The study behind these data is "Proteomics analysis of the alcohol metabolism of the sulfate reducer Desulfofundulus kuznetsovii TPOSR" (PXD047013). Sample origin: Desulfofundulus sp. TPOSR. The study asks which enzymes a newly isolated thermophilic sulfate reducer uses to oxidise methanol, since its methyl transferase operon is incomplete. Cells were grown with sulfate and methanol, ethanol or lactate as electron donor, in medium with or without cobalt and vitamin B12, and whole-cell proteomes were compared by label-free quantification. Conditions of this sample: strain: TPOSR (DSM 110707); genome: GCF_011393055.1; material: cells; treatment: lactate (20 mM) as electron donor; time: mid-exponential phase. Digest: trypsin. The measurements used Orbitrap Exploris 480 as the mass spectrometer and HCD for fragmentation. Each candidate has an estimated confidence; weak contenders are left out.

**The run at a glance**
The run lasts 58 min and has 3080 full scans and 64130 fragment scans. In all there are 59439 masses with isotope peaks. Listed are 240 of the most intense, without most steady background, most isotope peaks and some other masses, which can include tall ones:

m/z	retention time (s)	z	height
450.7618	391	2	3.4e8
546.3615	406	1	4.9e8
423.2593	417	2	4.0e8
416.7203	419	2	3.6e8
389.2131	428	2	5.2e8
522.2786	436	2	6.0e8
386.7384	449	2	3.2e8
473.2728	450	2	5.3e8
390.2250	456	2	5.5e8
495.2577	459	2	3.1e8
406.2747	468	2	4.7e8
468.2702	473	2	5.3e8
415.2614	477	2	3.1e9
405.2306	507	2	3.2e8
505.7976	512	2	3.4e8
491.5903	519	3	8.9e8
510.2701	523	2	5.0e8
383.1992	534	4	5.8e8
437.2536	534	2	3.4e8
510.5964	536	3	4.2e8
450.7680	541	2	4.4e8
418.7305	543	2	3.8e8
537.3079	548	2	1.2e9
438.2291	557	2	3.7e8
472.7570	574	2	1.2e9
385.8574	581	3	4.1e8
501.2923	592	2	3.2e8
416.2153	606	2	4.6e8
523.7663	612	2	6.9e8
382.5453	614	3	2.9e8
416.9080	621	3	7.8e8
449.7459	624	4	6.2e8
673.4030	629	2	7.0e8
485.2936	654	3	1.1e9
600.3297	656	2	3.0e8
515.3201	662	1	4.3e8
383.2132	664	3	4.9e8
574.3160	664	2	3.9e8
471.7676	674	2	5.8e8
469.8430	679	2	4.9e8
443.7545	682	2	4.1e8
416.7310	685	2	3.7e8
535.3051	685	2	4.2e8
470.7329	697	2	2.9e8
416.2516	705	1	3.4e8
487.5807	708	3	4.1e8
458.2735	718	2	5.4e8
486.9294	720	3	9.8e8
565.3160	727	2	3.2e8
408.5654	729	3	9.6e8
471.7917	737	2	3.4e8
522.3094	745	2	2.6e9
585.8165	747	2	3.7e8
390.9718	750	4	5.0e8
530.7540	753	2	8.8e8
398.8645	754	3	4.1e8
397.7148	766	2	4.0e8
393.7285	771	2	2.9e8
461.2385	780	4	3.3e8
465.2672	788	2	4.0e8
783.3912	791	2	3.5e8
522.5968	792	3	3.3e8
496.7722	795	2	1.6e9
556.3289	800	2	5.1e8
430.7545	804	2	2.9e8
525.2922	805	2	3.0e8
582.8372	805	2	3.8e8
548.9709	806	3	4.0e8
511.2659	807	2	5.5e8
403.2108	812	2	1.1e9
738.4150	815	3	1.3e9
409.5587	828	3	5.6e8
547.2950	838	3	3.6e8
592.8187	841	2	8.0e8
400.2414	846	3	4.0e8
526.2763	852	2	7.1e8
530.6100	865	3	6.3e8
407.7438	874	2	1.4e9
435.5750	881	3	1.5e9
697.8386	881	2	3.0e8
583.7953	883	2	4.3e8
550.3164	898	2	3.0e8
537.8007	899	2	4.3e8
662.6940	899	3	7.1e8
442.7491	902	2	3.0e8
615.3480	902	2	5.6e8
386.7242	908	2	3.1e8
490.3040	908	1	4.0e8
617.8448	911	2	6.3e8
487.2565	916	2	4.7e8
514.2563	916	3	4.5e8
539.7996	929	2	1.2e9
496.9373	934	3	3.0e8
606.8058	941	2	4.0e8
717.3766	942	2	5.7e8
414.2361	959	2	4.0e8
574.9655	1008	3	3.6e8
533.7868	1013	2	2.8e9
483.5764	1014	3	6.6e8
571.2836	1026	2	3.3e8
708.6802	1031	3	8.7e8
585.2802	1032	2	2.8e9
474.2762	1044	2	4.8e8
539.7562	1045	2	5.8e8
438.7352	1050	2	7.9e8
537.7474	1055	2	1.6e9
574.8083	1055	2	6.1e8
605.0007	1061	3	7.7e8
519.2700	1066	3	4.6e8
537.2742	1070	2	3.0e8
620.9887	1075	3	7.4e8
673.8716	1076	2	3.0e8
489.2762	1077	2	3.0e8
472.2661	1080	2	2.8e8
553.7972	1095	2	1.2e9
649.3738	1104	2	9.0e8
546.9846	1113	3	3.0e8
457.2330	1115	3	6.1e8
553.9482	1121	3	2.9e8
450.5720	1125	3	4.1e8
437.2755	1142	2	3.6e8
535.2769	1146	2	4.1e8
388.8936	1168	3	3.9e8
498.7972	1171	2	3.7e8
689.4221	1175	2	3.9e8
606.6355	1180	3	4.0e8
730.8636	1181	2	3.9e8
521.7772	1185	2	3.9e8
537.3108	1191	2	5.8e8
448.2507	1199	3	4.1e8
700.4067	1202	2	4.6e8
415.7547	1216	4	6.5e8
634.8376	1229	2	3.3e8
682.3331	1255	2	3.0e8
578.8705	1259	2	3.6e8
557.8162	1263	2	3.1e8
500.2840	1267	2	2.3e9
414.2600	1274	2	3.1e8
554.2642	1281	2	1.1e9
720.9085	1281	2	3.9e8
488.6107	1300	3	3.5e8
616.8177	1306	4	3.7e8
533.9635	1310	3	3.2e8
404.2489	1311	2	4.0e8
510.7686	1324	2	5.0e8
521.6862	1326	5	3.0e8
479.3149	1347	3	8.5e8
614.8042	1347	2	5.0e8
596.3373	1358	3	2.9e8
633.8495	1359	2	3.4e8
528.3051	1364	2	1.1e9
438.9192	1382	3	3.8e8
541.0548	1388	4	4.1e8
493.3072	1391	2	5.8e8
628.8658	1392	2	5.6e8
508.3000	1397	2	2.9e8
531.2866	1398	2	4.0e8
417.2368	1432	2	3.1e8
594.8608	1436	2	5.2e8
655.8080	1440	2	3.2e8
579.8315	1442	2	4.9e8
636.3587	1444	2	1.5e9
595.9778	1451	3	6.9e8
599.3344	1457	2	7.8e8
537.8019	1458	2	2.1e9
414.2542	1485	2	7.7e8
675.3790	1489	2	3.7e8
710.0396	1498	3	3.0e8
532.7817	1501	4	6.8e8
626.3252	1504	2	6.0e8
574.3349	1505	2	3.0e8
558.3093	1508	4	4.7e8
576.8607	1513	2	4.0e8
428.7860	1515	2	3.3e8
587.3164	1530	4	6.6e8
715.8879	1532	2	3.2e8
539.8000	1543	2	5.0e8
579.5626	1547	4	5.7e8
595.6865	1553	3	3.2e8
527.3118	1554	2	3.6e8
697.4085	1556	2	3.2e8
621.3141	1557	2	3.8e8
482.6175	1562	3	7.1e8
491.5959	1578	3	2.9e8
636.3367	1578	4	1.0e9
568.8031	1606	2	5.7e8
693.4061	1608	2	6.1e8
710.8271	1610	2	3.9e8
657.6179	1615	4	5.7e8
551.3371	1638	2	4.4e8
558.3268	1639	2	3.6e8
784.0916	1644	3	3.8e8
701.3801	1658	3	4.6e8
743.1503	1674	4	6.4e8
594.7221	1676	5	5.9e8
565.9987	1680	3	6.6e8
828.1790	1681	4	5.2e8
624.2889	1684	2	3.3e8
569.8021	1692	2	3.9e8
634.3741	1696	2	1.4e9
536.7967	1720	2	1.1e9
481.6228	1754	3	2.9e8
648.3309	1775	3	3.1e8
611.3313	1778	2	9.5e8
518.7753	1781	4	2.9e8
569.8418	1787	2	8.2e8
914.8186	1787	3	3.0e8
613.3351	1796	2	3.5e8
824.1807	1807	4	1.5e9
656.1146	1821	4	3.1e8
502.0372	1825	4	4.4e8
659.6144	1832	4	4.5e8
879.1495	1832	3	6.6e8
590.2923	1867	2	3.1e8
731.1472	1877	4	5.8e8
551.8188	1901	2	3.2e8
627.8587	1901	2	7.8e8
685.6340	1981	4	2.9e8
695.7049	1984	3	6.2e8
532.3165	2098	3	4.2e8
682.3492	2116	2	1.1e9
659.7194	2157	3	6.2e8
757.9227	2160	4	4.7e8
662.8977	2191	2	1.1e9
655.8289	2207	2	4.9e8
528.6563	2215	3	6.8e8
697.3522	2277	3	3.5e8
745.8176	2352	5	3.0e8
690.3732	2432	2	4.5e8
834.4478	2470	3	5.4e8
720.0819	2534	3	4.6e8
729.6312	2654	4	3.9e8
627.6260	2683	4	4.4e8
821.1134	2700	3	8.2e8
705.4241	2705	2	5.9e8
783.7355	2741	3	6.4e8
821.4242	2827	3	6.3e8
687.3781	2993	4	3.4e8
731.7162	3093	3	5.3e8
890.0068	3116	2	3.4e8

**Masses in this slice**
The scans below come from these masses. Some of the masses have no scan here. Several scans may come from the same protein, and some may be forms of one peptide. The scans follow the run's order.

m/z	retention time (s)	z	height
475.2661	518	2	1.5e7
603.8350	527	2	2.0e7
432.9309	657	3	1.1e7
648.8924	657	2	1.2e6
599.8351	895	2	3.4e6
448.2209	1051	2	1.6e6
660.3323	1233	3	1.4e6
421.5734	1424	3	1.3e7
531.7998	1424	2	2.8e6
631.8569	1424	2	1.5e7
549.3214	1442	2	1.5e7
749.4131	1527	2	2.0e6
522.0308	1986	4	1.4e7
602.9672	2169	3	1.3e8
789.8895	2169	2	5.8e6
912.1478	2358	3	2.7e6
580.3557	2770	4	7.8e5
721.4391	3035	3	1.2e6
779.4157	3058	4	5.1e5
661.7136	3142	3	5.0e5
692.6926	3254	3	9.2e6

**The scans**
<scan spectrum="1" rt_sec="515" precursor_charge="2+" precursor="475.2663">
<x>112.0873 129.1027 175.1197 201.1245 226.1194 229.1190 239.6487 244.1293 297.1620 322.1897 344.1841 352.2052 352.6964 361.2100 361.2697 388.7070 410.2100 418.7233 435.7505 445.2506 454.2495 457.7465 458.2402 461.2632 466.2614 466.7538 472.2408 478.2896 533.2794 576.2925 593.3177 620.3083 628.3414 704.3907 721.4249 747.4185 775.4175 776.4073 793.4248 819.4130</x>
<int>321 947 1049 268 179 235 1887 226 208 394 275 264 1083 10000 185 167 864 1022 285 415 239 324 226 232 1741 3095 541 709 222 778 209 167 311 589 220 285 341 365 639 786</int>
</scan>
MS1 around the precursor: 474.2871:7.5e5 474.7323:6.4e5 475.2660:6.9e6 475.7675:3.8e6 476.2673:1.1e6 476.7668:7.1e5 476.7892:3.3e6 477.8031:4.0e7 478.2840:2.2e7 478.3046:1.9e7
Candidate peptides:
* LDKDRFR - 0.99
From: Phosphoribosylaminoimidazole-succinocarboxamide synthase (purC, A0A1M6IVI9, Desulfofundulus thermosubterraneus)
Matched peaks:
| m/z | ion |
|---|---|
| 112.0873 | Imm-R-NH3 |
| 175.1197 | y1 |
| 201.1245 | a2 |
| 229.1190 | b2 |
| 244.1293 | DK internal |
| 297.1620 | y4²⁺ |
| 322.1897 | y2 |
| 352.2052 | y5-H2O²⁺ |
| 352.6964 | y5-NH3²⁺ |
| 361.2100 | y5²⁺ |
| 410.2100 | y6-NH3²⁺ |
| 418.7233 | y6²⁺ |
| 461.2632 | y3-NH3 |
| 466.2614 | parent-H2O²⁺ |
| 466.7538 | parent-NH3²⁺ |
| 472.2408 | b4 |
| 478.2896 | y3 |
| 576.2925 | y4-NH3 |
| 593.3177 | y4 |
| 628.3414 | b5 |
| 704.3907 | y5-NH3 |
| 747.4185 | a6 |
| 775.4175 | b6 |
| 819.4130 | y6-NH3 |

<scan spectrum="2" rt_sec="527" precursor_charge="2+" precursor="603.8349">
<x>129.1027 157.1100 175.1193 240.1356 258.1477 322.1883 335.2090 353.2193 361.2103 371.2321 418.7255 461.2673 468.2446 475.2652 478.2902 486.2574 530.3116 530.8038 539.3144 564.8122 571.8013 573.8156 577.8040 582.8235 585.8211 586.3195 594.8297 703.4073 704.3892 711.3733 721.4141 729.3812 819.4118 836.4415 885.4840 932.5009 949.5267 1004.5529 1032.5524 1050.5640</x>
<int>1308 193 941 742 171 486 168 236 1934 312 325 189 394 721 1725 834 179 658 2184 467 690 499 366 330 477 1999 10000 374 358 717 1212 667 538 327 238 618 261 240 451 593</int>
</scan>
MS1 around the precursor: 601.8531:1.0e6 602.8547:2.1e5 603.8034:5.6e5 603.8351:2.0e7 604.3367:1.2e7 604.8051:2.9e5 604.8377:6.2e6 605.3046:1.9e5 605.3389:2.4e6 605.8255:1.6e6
Relative to scan 1, the neutral mass is about 257.14 Da heavier. Shared peaks include that scan's y1, y2, y3, y5²⁺ and y6²⁺. Shifted by that mass: scan 1's b2 to 486.2574 (b4 here), b4 to 729.3812 (b6 here), b5 to 885.4840 (b7 here), b6 to 1032.5524 (b8 here).
Candidate peptides:
* EKLDKDRFR - 0.99
From: Phosphoribosylaminoimidazole-succinocarboxamide synthase (purC, A0A1M6IVI9, Desulfofundulus thermosubterraneus)
Matched peaks:
| m/z | ion |
|---|---|
| 157.1100 | y1-H2O |
| 175.1193 | y1 |
| 240.1356 | b2-H2O |
| 258.1477 | b2 |
| 322.1883 | y2 |
| 353.2193 | b3-H2O |
| 361.2103 | y5²⁺ |
| 371.2321 | b3 |
| 418.7255 | y6²⁺ |
| 461.2673 | y3-NH3 |
| 468.2446 | b4-H2O |
| 475.2652 | y7²⁺ |
| 478.2902 | y3 |
| 486.2574 | b4 |
| 530.3116 | y8-H2O²⁺ |
| 530.8038 | y8-NH3²⁺ |
| 539.3144 | y8²⁺ |
| 594.8297 | parent-H2O²⁺ |
| 703.4073 | y5-H2O |
| 704.3892 | y5-NH3 |
| 711.3733 | b6-H2O |
| 721.4141 | y5 |
| 729.3812 | b6 |
| 819.4118 | y6-NH3 |
| 836.4415 | y6 |
| 885.4840 | b7 |
| 932.5009 | y7-NH3 |
| 949.5267 | y7 |
| 1004.5529 | a8 |
| 1032.5524 | b8 |

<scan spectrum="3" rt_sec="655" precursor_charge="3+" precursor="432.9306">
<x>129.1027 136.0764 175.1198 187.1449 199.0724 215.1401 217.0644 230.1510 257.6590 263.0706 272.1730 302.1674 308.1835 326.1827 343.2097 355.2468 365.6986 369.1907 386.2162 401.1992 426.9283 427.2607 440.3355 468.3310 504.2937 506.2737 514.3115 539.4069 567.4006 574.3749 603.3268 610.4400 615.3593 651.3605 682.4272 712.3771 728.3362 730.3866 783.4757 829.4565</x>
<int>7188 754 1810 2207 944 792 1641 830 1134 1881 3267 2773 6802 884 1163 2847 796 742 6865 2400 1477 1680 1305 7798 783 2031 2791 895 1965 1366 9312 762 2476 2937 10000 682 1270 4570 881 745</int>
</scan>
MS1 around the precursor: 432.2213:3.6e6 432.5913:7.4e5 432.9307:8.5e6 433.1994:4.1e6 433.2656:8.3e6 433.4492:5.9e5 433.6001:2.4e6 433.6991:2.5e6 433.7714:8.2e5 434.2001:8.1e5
Candidate peptides:
* RVVLVDTKNPR - 0.99
From: tRNA nucleotidyltransferase (CCA-adding enzyme) (SAMN02745219_01993, A0A1M6HEQ0, Desulfofundulus thermosubterraneus)
Matched peaks:
| m/z | ion |
|---|---|
| 175.1198 | y1 |
| 230.1510 | TK internal |
| 257.6590 | y4²⁺ |
| 272.1730 | y2 |
| 308.1835 | y5²⁺ |
| 355.2468 | b3 |
| 365.6986 | y6²⁺ |
| 369.1907 | y3-NH3 |
| 386.2162 | y3 |
| 426.9283 | parent-H2O³⁺ |
| 427.2607 | parent-NH3³⁺ |
| 440.3355 | a4 |
| 468.3310 | b4 |
| 514.3115 | y4 |
| 539.4069 | a5 |
| 567.4006 | b5 |
| 615.3593 | y5 |
| 682.4272 | b6 |
| 712.3771 | y6-H2O |
| 730.3866 | y6 |
| 783.4757 | b7 |
| 829.4565 | y7 |

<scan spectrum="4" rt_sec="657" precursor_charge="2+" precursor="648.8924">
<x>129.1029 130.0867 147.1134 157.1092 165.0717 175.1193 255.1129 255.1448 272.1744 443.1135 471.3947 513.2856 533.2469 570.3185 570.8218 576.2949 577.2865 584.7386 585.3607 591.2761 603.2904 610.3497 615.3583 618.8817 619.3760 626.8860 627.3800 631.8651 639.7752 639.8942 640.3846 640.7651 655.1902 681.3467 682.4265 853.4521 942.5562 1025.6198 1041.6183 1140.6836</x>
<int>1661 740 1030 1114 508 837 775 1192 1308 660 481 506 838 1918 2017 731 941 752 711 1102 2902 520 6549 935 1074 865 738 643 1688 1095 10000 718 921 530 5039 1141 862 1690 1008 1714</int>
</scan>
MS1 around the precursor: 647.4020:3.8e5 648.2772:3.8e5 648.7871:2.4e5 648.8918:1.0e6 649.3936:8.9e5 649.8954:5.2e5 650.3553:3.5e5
The same neutral mass as scan 3, in a different charge state and at about the same time. Shared peaks include that scan's b6, y1, y2 and y5.
Candidate peptides:
* RVVLVDTKNPR - 0.99
From: tRNA nucleotidyltransferase (CCA-adding enzyme) (SAMN02745219_01993, A0A1M6HEQ0, Desulfofundulus thermosubterraneus)
Matched peaks:
| m/z | ion |
|---|---|
| 157.1092 | y1-H2O |
| 175.1193 | y1 |
| 255.1448 | y2-NH3 |
| 272.1744 | y2 |
| 615.3583 | y5 |
| 639.8942 | parent-H2O²⁺ |
| 640.3846 | parent-NH3²⁺ |
| 682.4265 | b6 |
| 942.5562 | y8 |
| 1025.6198 | b9 |
| 1041.6183 | y9 |
| 1140.6836 | y10 |

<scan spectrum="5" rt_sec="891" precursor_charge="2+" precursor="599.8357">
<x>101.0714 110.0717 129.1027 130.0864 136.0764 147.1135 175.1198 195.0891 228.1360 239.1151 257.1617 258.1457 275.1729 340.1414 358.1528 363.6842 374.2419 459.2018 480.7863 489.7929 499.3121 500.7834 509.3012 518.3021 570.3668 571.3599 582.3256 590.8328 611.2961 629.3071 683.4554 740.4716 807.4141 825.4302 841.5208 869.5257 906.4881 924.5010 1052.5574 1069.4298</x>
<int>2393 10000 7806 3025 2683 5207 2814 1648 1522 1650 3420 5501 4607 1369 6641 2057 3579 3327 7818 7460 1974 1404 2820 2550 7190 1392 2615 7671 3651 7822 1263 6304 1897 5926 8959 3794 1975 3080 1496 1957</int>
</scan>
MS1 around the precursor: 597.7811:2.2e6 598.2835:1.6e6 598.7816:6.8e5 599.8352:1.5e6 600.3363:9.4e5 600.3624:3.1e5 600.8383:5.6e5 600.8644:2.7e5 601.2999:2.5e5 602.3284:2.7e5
Candidate peptides:
* YGHTGLPVVQK - 0.99
From: tRNA nucleotidyltransferase (CCA-adding enzyme) (SAMN02745219_01993, A0A1M6HEQ0, Desulfofundulus thermosubterraneus)
Matched peaks:
| m/z | ion |
|---|---|
| 101.0714 | Imm-Q |
| 110.0717 | Imm-H |
| 129.1027 | y1-H2O |
| 130.0864 | y1-NH3 |
| 136.0764 | Imm-Y |
| 147.1135 | y1 |
| 195.0891 | GH internal |
| 228.1360 | VQ internal |
| 239.1151 | HT internal |
| 257.1617 | y2-H2O |
| 258.1457 | y2-NH3 |
| 275.1729 | y2 |
| 340.1414 | b3-H2O |
| 358.1528 | b3 |
| 363.6842 | b7²⁺ |
| 374.2419 | y3 |
| 459.2018 | b4 |
| 480.7863 | y9-H2O²⁺ |
| 489.7929 | y9²⁺ |
| 509.3012 | y10-H2O²⁺ |
| 518.3021 | y10²⁺ |
| 570.3668 | y5 |
| 590.8328 | parent-H2O²⁺ |
| 611.2961 | b6-H2O |
| 629.3071 | b6 |
| 683.4554 | y6 |
| 740.4716 | y7 |
| 807.4141 | b8-H2O |
| 825.4302 | b8 |
| 841.5208 | y8 |
| 906.4881 | b9-H2O |
| 924.5010 | b9 |
| 1052.5574 | b10 |

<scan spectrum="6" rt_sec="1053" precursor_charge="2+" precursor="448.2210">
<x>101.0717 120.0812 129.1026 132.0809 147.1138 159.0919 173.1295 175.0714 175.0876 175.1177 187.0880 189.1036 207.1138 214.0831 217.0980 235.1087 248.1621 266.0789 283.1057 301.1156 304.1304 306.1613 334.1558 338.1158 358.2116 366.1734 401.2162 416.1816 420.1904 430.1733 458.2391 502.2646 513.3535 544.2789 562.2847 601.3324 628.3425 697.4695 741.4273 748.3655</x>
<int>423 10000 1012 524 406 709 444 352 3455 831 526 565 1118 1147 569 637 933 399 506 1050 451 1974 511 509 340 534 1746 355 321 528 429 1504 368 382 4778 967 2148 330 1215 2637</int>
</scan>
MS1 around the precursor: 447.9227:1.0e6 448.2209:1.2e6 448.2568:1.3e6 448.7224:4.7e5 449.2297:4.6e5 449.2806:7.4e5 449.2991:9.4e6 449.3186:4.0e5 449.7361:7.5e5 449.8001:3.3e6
Candidate peptides:
* FWDAQTK - 0.50
* anything else - 0.50
From: Phosphoribosylaminoimidazole-succinocarboxamide synthase (purC, A0A1M6IVI9, Desulfofundulus thermosubterraneus), if the peptide is right
Matched peaks:
| m/z | ion |
|---|---|
| 101.0717 | Imm-Q |
| 120.0812 | Imm-F |
| 129.1026 | y1-H2O |
| 147.1138 | y1 |
| 159.0919 | Imm-W |
| 248.1621 | y2 |
| 306.1613 | a2 |
| 334.1558 | b2 |
| 358.2116 | y3-H2O |
| 366.1734 | y6-NH3²⁺ |
| 416.1816 | DAQT internal |
| 544.2789 | y5-H2O |
| 562.2847 | y5 |
| 748.3655 | y6 |
Another precursor seems to contribute: TQRLEIVTPER (3+, m/z 447.92): y1 175.1177, y3 401.2162, y4 502.2646, y5 601.3324, b5 628.3425, b6 741.4273

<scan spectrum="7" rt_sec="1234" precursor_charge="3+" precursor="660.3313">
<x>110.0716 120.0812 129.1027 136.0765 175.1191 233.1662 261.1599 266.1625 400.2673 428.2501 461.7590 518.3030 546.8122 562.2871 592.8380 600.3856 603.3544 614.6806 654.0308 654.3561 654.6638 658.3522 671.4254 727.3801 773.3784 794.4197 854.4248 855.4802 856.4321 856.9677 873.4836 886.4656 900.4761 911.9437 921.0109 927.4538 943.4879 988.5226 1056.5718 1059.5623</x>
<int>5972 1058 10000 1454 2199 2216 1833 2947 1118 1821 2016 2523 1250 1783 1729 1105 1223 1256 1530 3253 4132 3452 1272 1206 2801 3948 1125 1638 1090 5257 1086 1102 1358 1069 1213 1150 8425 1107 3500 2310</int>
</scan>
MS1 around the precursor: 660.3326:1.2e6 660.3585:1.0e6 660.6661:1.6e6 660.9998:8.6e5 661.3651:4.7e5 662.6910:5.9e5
Candidate peptides:
* RDLGGVEEAYQEVW[Oxidation]RR - 0.35
* anything else - 0.65
From: Phosphoribosylaminoimidazole-succinocarboxamide synthase (purC, A0A1M6IVI9, Desulfofundulus thermosubterraneus), if the peptide is right
Matched peaks:
| m/z | ion |
|---|---|
| 136.0765 | Imm-Y |
| 175.1191 | y1 |
| 562.2871 | y8²⁺ |
| 654.6638 | parent-NH3³⁺ |
| 727.3801 | b7 |
| 854.4248 | y14²⁺ |
| 911.9437 | y15²⁺ |
| 927.4538 | b9 |

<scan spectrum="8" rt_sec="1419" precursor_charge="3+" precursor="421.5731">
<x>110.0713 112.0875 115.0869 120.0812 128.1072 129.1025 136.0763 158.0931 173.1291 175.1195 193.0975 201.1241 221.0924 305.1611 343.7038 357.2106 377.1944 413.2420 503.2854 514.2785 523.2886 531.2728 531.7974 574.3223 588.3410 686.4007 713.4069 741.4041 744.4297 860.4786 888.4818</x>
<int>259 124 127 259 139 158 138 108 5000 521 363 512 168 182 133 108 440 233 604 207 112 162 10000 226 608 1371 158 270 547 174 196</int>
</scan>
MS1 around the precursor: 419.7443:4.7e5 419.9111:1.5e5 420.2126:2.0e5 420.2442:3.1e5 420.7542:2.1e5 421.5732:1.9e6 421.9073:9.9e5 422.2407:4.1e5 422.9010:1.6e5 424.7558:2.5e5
Candidate peptides:
* SLGYRPGPIFR - 0.99
From: tRNA nucleotidyltransferase (CCA-adding enzyme) (SAMN02745219_01993, A0A1M6HEQ0, Desulfofundulus thermosubterraneus)
Matched peaks:
| m/z | ion |
|---|---|
| 112.0875 | Imm-R-NH3 |
| 120.0812 | Imm-F |
| 136.0763 | Imm-Y |
| 158.0931 | y1-NH3 |
| 173.1291 | a2 |
| 175.1195 | y1 |
| 193.0975 | GY-CO internal |
| 201.1241 | b2 |
| 221.0924 | GY internal |
| 305.1611 | y2-NH3 |
| 343.7038 | y6²⁺ |
| 377.1944 | GYR internal |
| 413.2420 | y7-NH3²⁺ |
| 503.2854 | y8²⁺ |
| 523.2886 | y9-NH3²⁺ |
| 531.7974 | y9²⁺ |
| 588.3410 | y10²⁺ |
| 686.4007 | y6 |

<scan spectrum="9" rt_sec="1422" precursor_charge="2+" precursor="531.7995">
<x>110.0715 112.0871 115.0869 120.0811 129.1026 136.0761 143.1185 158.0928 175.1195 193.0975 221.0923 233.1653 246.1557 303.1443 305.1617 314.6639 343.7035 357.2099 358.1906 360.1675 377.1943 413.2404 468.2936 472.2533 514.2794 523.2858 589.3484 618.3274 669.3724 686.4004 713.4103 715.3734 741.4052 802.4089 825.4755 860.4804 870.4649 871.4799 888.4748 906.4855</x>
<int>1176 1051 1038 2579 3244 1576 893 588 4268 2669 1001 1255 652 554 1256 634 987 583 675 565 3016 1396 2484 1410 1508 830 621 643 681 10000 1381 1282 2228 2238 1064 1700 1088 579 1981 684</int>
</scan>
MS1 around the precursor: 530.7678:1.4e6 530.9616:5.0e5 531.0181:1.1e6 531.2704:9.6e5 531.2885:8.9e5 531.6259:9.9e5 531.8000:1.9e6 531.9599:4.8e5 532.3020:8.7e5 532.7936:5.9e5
Relative to scan 8, the neutral mass is about 200.11 Da lighter. The two peak together, so the shorter may have broken off the longer in the ion source. Recurring here: that scan's y1, y6 and y6²⁺.
Candidate peptides:
* GYRPGPIFR - 0.99
From: tRNA nucleotidyltransferase (CCA-adding enzyme) (SAMN02745219_01993, A0A1M6HEQ0, Desulfofundulus thermosubterraneus)
Matched peaks:
| m/z | ion |
|---|---|
| 112.0871 | Imm-R-NH3 |
| 120.0811 | Imm-F |
| 136.0761 | Imm-Y |
| 158.0928 | y1-NH3 |
| 175.1195 | y1 |
| 193.0975 | a2 |
| 221.0923 | b2 |
| 305.1617 | y2-NH3 |
| 314.6639 | b6²⁺ |
| 343.7035 | y6²⁺ |
| 360.1675 | b3-NH3 |
| 377.1943 | b3 |
| 413.2404 | y7-NH3²⁺ |
| 523.2858 | parent-NH3²⁺ |
| 589.3484 | y5 |
| 669.3724 | y6-NH3 |
| 686.4004 | y6 |
| 713.4103 | a7 |
| 741.4052 | b7 |
| 825.4755 | y7-NH3 |
| 860.4804 | a8 |
| 870.4649 | b8-H2O |
| 888.4748 | b8 |

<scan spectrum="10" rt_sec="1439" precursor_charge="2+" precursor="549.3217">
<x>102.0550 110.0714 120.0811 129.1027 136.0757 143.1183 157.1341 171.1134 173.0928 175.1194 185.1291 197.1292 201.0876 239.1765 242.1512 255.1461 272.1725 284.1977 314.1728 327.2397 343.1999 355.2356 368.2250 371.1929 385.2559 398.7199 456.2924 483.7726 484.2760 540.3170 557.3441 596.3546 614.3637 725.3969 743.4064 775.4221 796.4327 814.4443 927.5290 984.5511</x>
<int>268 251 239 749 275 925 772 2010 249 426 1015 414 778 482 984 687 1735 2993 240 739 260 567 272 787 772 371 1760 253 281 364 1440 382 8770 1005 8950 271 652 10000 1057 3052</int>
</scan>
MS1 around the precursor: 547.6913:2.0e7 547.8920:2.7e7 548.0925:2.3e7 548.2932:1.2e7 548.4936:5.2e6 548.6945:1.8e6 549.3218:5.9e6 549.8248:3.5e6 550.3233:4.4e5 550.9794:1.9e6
Candidate peptides:
* LGLAEGTALPR - 0.99
From: Phosphoribosylaminoimidazole-succinocarboxamide synthase (purC, A0A1M6IVI9, Desulfofundulus thermosubterraneus)
Matched peaks:
| m/z | ion |
|---|---|
| 102.0550 | Imm-E |
| 143.1183 | a2 |
| 157.1341 | LA-CO internal |
| 171.1134 | b2 |
| 173.0928 | TA internal |
| 175.1194 | y1 |
| 185.1291 | LA internal |
| 201.0876 | AE internal |
| 242.1512 | GLA internal |
| 255.1461 | y2-NH3 |
| 272.1725 | y2 |
| 284.1977 | b3 |
| 314.1728 | LAE internal |
| 327.2397 | a4 |
| 343.1999 | GTAL internal |
| 355.2356 | b4 |
| 371.1929 | GLAE internal |
| 385.2559 | y3 |
| 398.7199 | y8-H2O²⁺ |
| 456.2924 | y4 |
| 483.7726 | y10-H2O²⁺ |
| 484.2760 | b5 |
| 540.3170 | parent-H2O²⁺ |
| 557.3441 | y5 |
| 596.3546 | y6-H2O |
| 614.3637 | y6 |
| 725.3969 | y7-H2O |
| 743.4064 | y7 |
| 796.4327 | y8-H2O |
| 814.4443 | y8 |
| 927.5290 | y9 |
| 984.5511 | y10 |

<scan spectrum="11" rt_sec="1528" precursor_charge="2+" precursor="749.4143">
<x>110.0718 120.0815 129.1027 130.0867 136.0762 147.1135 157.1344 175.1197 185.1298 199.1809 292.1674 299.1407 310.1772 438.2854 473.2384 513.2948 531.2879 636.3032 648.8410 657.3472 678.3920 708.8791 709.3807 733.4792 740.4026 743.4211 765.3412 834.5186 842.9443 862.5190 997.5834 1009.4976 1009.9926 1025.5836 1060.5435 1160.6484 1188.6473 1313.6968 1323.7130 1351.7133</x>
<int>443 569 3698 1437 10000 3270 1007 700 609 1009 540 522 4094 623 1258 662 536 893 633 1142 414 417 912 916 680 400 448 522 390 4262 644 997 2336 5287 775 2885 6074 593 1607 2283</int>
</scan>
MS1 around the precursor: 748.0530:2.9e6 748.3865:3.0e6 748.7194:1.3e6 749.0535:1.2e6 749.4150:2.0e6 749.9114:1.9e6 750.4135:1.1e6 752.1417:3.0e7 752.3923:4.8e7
Candidate peptides:
* ALPRPVVEYYYK - 0.99
From: Phosphoribosylaminoimidazole-succinocarboxamide synthase (purC, A0A1M6IVI9, Desulfofundulus thermosubterraneus)
Matched peaks:
| m/z | ion |
|---|---|
| 129.1027 | y1-H2O |
| 130.0867 | y1-NH3 |
| 136.0762 | Imm-Y |
| 147.1135 | y1 |
| 157.1344 | a2 |
| 185.1298 | b2 |
| 292.1674 | y2-H2O |
| 310.1772 | y2 |
| 438.2854 | b4 |
| 473.2384 | y3 |
| 513.2948 | b9²⁺ |
| 636.3032 | y4 |
| 648.8410 | y10-NH3²⁺ |
| 657.3472 | y10²⁺ |
| 678.3920 | PRPVVE internal |
| 733.4792 | b7 |
| 740.4026 | parent-H2O²⁺ |
| 765.3412 | y5 |
| 834.5186 | a8 |
| 862.5190 | b8 |
| 997.5834 | a9 |
| 1025.5836 | b9 |
| 1060.5435 | y8 |
| 1160.6484 | a10 |
| 1188.6473 | b10 |
| 1313.6968 | y10 |
| 1323.7130 | a11 |
| 1351.7133 | b11 |

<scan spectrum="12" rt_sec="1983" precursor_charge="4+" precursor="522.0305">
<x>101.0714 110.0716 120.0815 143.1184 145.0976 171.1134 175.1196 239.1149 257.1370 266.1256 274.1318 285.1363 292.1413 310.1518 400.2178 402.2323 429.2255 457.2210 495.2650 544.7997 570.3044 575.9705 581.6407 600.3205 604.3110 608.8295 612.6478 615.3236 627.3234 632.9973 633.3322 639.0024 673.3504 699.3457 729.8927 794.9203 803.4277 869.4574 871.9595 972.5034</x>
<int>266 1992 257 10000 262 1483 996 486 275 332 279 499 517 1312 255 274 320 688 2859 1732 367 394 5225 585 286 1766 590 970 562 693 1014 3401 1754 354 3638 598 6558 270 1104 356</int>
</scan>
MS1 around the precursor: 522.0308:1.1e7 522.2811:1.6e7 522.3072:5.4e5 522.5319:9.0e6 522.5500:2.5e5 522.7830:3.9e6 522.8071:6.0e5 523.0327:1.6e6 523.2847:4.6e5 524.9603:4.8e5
Candidate peptides: no reliable match

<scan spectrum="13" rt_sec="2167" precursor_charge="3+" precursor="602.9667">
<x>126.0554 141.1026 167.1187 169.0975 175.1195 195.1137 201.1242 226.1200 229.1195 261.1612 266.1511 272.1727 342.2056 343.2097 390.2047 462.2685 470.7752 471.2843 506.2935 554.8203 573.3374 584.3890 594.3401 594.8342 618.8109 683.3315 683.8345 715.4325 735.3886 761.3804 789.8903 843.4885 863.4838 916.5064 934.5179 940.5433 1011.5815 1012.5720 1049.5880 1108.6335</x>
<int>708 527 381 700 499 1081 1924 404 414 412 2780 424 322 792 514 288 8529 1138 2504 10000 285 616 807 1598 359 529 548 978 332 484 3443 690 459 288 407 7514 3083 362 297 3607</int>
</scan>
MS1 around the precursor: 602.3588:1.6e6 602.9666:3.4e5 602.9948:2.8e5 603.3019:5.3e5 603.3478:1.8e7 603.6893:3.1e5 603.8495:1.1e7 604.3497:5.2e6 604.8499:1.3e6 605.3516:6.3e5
Candidate peptides:
* DLGGVEEAYQEVWRR - 0.90
From: Phosphoribosylaminoimidazole-succinocarboxamide synthase (purC, A0A1M6IVI9, Desulfofundulus thermosubterraneus)
Matched peaks:
| m/z | ion |
|---|---|
| 175.1195 | y1 |
| 201.1242 | a2 |
| 229.1195 | b2 |
| 618.8109 | y9²⁺ |
| 683.3315 | y10²⁺ |
| 683.8345 | y10²⁺+i |
| 761.3804 | y12²⁺ |
| 789.8903 | y13²⁺ |

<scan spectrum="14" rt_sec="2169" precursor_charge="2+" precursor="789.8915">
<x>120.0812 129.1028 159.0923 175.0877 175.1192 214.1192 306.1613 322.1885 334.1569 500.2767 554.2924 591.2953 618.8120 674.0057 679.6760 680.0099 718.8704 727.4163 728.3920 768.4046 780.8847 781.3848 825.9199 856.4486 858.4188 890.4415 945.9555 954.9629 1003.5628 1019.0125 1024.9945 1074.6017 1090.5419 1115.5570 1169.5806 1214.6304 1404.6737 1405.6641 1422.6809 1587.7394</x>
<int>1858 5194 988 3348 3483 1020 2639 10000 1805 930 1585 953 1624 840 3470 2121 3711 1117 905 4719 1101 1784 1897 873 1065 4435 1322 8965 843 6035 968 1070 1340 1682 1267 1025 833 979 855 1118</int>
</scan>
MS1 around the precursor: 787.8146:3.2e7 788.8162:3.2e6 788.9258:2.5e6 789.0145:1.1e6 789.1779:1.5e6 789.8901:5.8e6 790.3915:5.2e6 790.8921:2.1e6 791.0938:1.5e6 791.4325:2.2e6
Candidate peptides:
* GGVEEAYQEVWRR - 0.90
From: Phosphoribosylaminoimidazole-succinocarboxamide synthase (purC, A0A1M6IVI9, Desulfofundulus thermosubterraneus)
Matched peaks:
| m/z | ion |
|---|---|
| 159.0923 | Imm-W |
| 175.1192 | y1 |
| 214.1192 | b3 |
| 500.2767 | y3-NH3 |
| 554.2924 | y8²⁺ |
| 618.8120 | y9²⁺ |
| 728.3920 | y5-NH3 |
| 780.8847 | parent-H2O²⁺ |
| 781.3848 | parent-NH3²⁺ |
| 856.4486 | y6-NH3 |
| 1090.5419 | y8-NH3 |
| 1404.6737 | b12 |

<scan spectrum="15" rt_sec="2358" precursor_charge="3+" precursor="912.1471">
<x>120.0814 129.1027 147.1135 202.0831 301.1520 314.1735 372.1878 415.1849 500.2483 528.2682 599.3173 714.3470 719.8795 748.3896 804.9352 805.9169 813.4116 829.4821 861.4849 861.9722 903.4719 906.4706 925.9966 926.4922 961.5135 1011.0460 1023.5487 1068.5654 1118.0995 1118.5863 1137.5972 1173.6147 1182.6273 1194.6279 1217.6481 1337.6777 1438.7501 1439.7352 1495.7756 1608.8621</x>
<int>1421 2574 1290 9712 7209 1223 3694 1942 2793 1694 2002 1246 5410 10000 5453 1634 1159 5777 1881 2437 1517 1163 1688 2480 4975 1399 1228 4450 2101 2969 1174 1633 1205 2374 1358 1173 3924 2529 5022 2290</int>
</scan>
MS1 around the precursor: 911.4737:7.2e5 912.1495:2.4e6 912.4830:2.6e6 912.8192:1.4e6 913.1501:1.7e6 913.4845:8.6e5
Candidate peptides:
* SNVAQVDVAEILGPFGGGGHPAAASATIK - 0.99
From: tRNA nucleotidyltransferase (CCA-adding enzyme) (SAMN02745219_01993, A0A1M6HEQ0, Desulfofundulus thermosubterraneus)
Matched peaks:
| m/z | ion |
|---|---|
| 120.0814 | Imm-F |
| 129.1027 | y1-H2O |
| 147.1135 | y1 |
| 202.0831 | b2 |
| 301.1520 | b3 |
| 314.1735 | VDV internal |
| 372.1878 | b4 |
| 415.1849 | DVAE internal |
| 500.2483 | b5 |
| 599.3173 | b6 |
| 714.3470 | b7 |
| 719.8795 | y16²⁺ |
| 748.3896 | y17²⁺ |
| 804.9352 | y18²⁺ |
| 813.4116 | b8 |
| 829.4821 | y9 |
| 861.4849 | y19²⁺ |
| 906.4706 | parent-NH3³⁺ |
| 925.9966 | y20²⁺ |
| 926.4922 | y20²⁺+i |
| 961.5135 | y21²⁺ |
| 1011.0460 | y22²⁺ |
| 1023.5487 | y11 |
| 1068.5654 | y23²⁺ |
| 1118.0995 | y24²⁺ |
| 1137.5972 | y13 |
| 1173.6147 | y25-NH3²⁺ |
| 1194.6279 | y14 |
| 1217.6481 | y26²⁺ |
| 1438.7501 | y16 |
| 1495.7756 | y17 |
| 1608.8621 | y18 |

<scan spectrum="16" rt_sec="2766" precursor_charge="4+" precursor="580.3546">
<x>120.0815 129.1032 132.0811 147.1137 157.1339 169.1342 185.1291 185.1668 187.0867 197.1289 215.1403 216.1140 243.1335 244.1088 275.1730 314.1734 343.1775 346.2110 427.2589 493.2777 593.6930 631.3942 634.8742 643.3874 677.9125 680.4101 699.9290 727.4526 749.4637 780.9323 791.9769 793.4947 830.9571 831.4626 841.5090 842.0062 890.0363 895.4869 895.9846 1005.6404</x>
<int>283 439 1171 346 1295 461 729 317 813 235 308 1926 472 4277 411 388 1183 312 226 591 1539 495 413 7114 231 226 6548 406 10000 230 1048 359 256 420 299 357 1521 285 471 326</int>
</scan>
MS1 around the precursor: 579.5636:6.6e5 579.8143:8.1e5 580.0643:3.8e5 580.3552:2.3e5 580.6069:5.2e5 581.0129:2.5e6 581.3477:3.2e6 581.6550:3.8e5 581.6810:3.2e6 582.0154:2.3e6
Candidate peptides:
* ALEIIPVEVVVRNIAAGSLAKR - 0.90
From: Phosphoribosylaminoimidazole-succinocarboxamide synthase (purC, A0A1M6IVI9, Desulfofundulus thermosubterraneus)
Matched peaks:
| m/z | ion |
|---|---|
| 157.1339 | a2 |
| 185.1291 | b2 |
| 314.1734 | b3 |
| 427.2589 | b4 |
| 593.6930 | y17³⁺ |
| 631.3942 | y6 |
| 677.9125 | y13²⁺ |
| 727.4526 | y14²⁺ |
| 791.9769 | y15²⁺ |
| 841.5090 | y16²⁺ |
| 842.0062 | y16²⁺+i |
| 890.0363 | y17²⁺ |
Another precursor seems to contribute: GWVLPVRDVLIFAGAK (3+, m/z 581.01): y1 147.1137, b2 244.1088, y3 275.1730, b3 343.1775, y4 346.2110, y5 493.2777

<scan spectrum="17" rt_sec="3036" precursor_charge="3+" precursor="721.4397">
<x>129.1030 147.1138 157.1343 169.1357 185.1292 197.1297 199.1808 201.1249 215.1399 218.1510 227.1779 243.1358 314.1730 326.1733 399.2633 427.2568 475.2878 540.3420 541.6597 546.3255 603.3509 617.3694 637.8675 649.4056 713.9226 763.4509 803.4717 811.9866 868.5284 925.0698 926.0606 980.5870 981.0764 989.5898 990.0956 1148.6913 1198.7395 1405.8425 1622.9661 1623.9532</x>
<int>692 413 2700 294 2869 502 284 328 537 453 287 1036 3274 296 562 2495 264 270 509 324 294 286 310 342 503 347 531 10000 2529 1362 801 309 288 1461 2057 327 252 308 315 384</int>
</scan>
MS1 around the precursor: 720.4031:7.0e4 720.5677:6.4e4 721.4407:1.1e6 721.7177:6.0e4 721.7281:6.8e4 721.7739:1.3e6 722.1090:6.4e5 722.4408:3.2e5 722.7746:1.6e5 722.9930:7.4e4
Against scan 16, this peptide measures about 156.09 Da lighter. The peaks in common include scan 16's b2, b3 and b4. Shifted by that mass, divided by the ion's charge: scan 16's y14²⁺ to 649.4056 (y13²⁺ here), y15²⁺ to 713.9226 (y14²⁺ here), y16²⁺ to 763.4509 (y15²⁺ here), y17²⁺ to 811.9866 (y16²⁺ here).
Candidate peptides:
* ALEIIPVEVVVRNIAAGSLAK - 0.99
From: Phosphoribosylaminoimidazole-succinocarboxamide synthase (purC, A0A1M6IVI9, Desulfofundulus thermosubterraneus)
Matched peaks:
| m/z | ion |
|---|---|
| 129.1030 | y1-H2O |
| 147.1138 | y1 |
| 157.1343 | a2 |
| 169.1357 | PV-CO internal |
| 185.1292 | b2 |
| 197.1297 | PV internal |
| 199.1808 | II-CO internal |
| 201.1249 | y2-NH3 |
| 215.1399 | LE-CO internal |
| 218.1510 | y2 |
| 227.1779 | II internal |
| 243.1358 | LE internal |
| 314.1730 | b3 |
| 326.1733 | PVE internal |
| 399.2633 | a4 |
| 427.2568 | b4 |
| 475.2878 | y5 |
| 540.3420 | b5 |
| 546.3255 | y6 |
| 617.3694 | y7 |
| 649.4056 | y13²⁺ |
| 713.9226 | y14²⁺ |
| 763.4509 | y15²⁺ |
| 803.4717 | y16-NH3²⁺ |
| 811.9866 | y16²⁺ |
| 868.5284 | y17²⁺ |
| 925.0698 | y18²⁺ |
| 980.5870 | y19-H2O²⁺ |
| 981.0764 | y19-NH3²⁺ |
| 989.5898 | y19²⁺ |
| 990.0956 | y19²⁺+i |
| 1198.7395 | y12 |
| 1622.9661 | y16 |

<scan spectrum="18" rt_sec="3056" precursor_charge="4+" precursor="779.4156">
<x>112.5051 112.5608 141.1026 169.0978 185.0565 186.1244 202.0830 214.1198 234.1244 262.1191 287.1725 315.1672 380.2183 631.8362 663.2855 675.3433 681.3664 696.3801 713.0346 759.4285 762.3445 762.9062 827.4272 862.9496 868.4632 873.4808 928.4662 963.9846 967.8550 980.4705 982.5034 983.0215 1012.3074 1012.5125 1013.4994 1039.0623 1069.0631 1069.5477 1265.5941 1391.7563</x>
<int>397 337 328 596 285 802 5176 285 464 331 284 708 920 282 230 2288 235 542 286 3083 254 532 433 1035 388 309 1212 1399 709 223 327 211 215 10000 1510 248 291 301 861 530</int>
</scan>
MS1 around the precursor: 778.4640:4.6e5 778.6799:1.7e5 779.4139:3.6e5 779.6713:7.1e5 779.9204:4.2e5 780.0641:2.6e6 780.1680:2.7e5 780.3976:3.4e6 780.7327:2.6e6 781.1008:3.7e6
Candidate peptides:
* NVSVDIMREALAAGINAFGENRVQELVAK - 0.45
* anything else - 0.55
From: Pyridoxal phosphate homeostasis protein (SAMN02745219_00665, A0A1M6CFQ8, Desulfofundulus thermosubterraneus), if the peptide is right
Matched peaks:
| m/z | ion |
|---|---|
| 186.1244 | a2 |
| 214.1198 | b2 |
| 928.4662 | b18-NH3²⁺ |
| 967.8550 | y27³⁺ |

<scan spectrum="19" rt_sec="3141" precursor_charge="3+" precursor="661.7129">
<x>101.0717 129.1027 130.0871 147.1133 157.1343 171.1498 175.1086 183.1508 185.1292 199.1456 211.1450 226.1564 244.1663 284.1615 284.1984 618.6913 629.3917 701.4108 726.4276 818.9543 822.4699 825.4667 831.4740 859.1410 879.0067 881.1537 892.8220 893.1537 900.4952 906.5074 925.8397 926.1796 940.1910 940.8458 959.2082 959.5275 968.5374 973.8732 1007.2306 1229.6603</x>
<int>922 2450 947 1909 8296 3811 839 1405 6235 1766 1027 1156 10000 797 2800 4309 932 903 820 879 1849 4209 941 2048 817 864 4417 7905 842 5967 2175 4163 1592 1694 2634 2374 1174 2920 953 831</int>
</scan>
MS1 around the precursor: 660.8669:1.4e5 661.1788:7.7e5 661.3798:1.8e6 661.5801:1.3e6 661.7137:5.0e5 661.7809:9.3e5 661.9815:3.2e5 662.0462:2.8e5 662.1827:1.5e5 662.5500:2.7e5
Candidate peptides:
* GAPLNQVAETLMKIIQQK as its M+1 isotope - 0.85
* anything else - 0.15
From: tRNA nucleotidyltransferase (CCA-adding enzyme) (SAMN02745219_01993, A0A1M6HEQ0, Desulfofundulus thermosubterraneus)
Matched peaks:
| m/z | ion |
|---|---|
| 101.0717 | a2 |
| 129.1027 | y1-H2O |
| 130.0871 | y1-NH3 |
| 147.1133 | y1 |
| 618.6913 | y16³⁺ |
| 629.3917 | y5 |
| 701.4108 | y12²⁺ |
| 822.4699 | y14²⁺ |
| 879.0067 | y15²⁺ |

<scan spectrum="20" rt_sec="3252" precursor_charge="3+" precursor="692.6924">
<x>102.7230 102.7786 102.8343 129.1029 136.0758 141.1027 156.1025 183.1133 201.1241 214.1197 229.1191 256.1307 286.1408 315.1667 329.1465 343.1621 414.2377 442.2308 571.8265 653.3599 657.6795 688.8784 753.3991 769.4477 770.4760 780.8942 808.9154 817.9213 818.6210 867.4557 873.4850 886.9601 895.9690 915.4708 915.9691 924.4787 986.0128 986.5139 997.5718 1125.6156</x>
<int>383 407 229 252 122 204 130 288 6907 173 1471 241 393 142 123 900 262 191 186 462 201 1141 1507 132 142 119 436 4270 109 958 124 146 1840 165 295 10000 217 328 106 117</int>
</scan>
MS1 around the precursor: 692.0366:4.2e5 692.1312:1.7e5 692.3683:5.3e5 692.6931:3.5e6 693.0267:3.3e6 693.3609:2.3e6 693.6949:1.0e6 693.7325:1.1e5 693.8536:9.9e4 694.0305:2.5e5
Compared with scan 13, this peptide measures about 269.18 Da heavier. Shared peaks include that scan's b2. Shifted by that mass, divided by the ion's charge: scan 13's y9²⁺ to 753.3991 (y12²⁺ here), y10²⁺ to 817.9213 (y13²⁺ here), y12²⁺ to 895.9690 (y15²⁺ here), y13²⁺ to 924.4787 (y16²⁺ here).
Candidate peptides:
* DLGGVEEAYQEVWRRLVG - 0.90
From: Phosphoribosylaminoimidazole-succinocarboxamide synthase (purC, A0A1M6IVI9, Desulfofundulus thermosubterraneus)
Matched peaks:
| m/z | ion |
|---|---|
| 136.0758 | Imm-Y |
| 201.1241 | a2 |
| 214.1197 | GGV internal |
| 229.1191 | b2 |
| 286.1408 | b3 |
| 315.1667 | a4 |
| 343.1621 | b4 |
| 414.2377 | a5 |
| 442.2308 | b5 |
| 571.8265 | y9²⁺ |
| 653.3599 | y10²⁺ |
| 688.8784 | y11²⁺ |
| 753.3991 | y12²⁺ |
| 769.4477 | y6-NH3 |
| 808.9154 | y13-H2O²⁺ |
| 817.9213 | y13²⁺ |
| 867.4557 | y14²⁺ |
| 886.9601 | y15-H2O²⁺ |
| 895.9690 | y15²⁺ |
| 915.4708 | y16-H2O²⁺ |
| 915.9691 | y16-NH3²⁺ |
| 924.4787 | y16²⁺ |
| 1125.6156 | y9-NH3 |

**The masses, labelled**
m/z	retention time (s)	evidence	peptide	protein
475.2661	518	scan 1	LDKDRFR	purC
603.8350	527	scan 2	EKLDKDRFR	purC
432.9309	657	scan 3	RVVLVDTKNPR	tRNA nucleotidyltransferase (CCA-adding enzyme) (A0A1M6HEQ0)
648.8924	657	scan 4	RVVLVDTKNPR	tRNA nucleotidyltransferase (CCA-adding enzyme) (A0A1M6HEQ0)
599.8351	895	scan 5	YGHTGLPVVQK	tRNA nucleotidyltransferase (CCA-adding enzyme) (A0A1M6HEQ0)
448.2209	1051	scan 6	FWDAQTK (uncertain)	purC, if the peptide is right
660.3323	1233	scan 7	RDLGGVEEAYQEVW[Oxidation]RR (only a guess)	purC, if the peptide is right
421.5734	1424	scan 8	SLGYRPGPIFR	tRNA nucleotidyltransferase (CCA-adding enzyme) (A0A1M6HEQ0)
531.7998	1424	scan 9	GYRPGPIFR	tRNA nucleotidyltransferase (CCA-adding enzyme) (A0A1M6HEQ0)
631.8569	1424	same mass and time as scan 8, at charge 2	SLGYRPGPIFR	tRNA nucleotidyltransferase (CCA-adding enzyme) (A0A1M6HEQ0)
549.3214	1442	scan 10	LGLAEGTALPR	purC
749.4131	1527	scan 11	ALPRPVVEYYYK	purC
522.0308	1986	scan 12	unassigned	-
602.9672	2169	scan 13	DLGGVEEAYQEVWRR	purC
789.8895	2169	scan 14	GGVEEAYQEVWRR	purC
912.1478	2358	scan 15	SNVAQVDVAEILGPFGGGGHPAAASATIK	tRNA nucleotidyltransferase (CCA-adding enzyme) (A0A1M6HEQ0)
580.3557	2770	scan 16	ALEIIPVEVVVRNIAAGSLAKR	purC
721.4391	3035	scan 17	ALEIIPVEVVVRNIAAGSLAK	purC
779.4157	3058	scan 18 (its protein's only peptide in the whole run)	NVSVDIMREALAAGINAFGENRVQELVAK (only a guess)	Pyridoxal phosphate homeostasis protein (A0A1M6CFQ8), if the peptide is right (rests on one peptide)
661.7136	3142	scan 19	GAPLNQVAETLMKIIQQK as its M+1 isotope	tRNA nucleotidyltransferase (CCA-adding enzyme) (A0A1M6HEQ0)
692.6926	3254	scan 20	DLGGVEEAYQEVWRRLVG	purC

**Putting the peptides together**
- Scans 1, 2, 10, 11, 13, 14, 16, 17 and 20: 9 peptides of Phosphoribosylaminoimidazole-succinocarboxamide synthase (purC, A0A1M6IVI9, Desulfofundulus thermosubterraneus). These scans cover residues 83-123, 207-215 and 217-234 of its 234 residues. Scans 6 and 7 may belong here too.
- Scans 3, 4, 5, 8, 9, 15 and 19: 6 peptides of tRNA nucleotidyltransferase (CCA-adding enzyme) (SAMN02745219_01993, A0A1M6HEQ0, Desulfofundulus thermosubterraneus). These scans cover residues 66-76, 257-303, 337-347 and 829-839 of its 878 residues.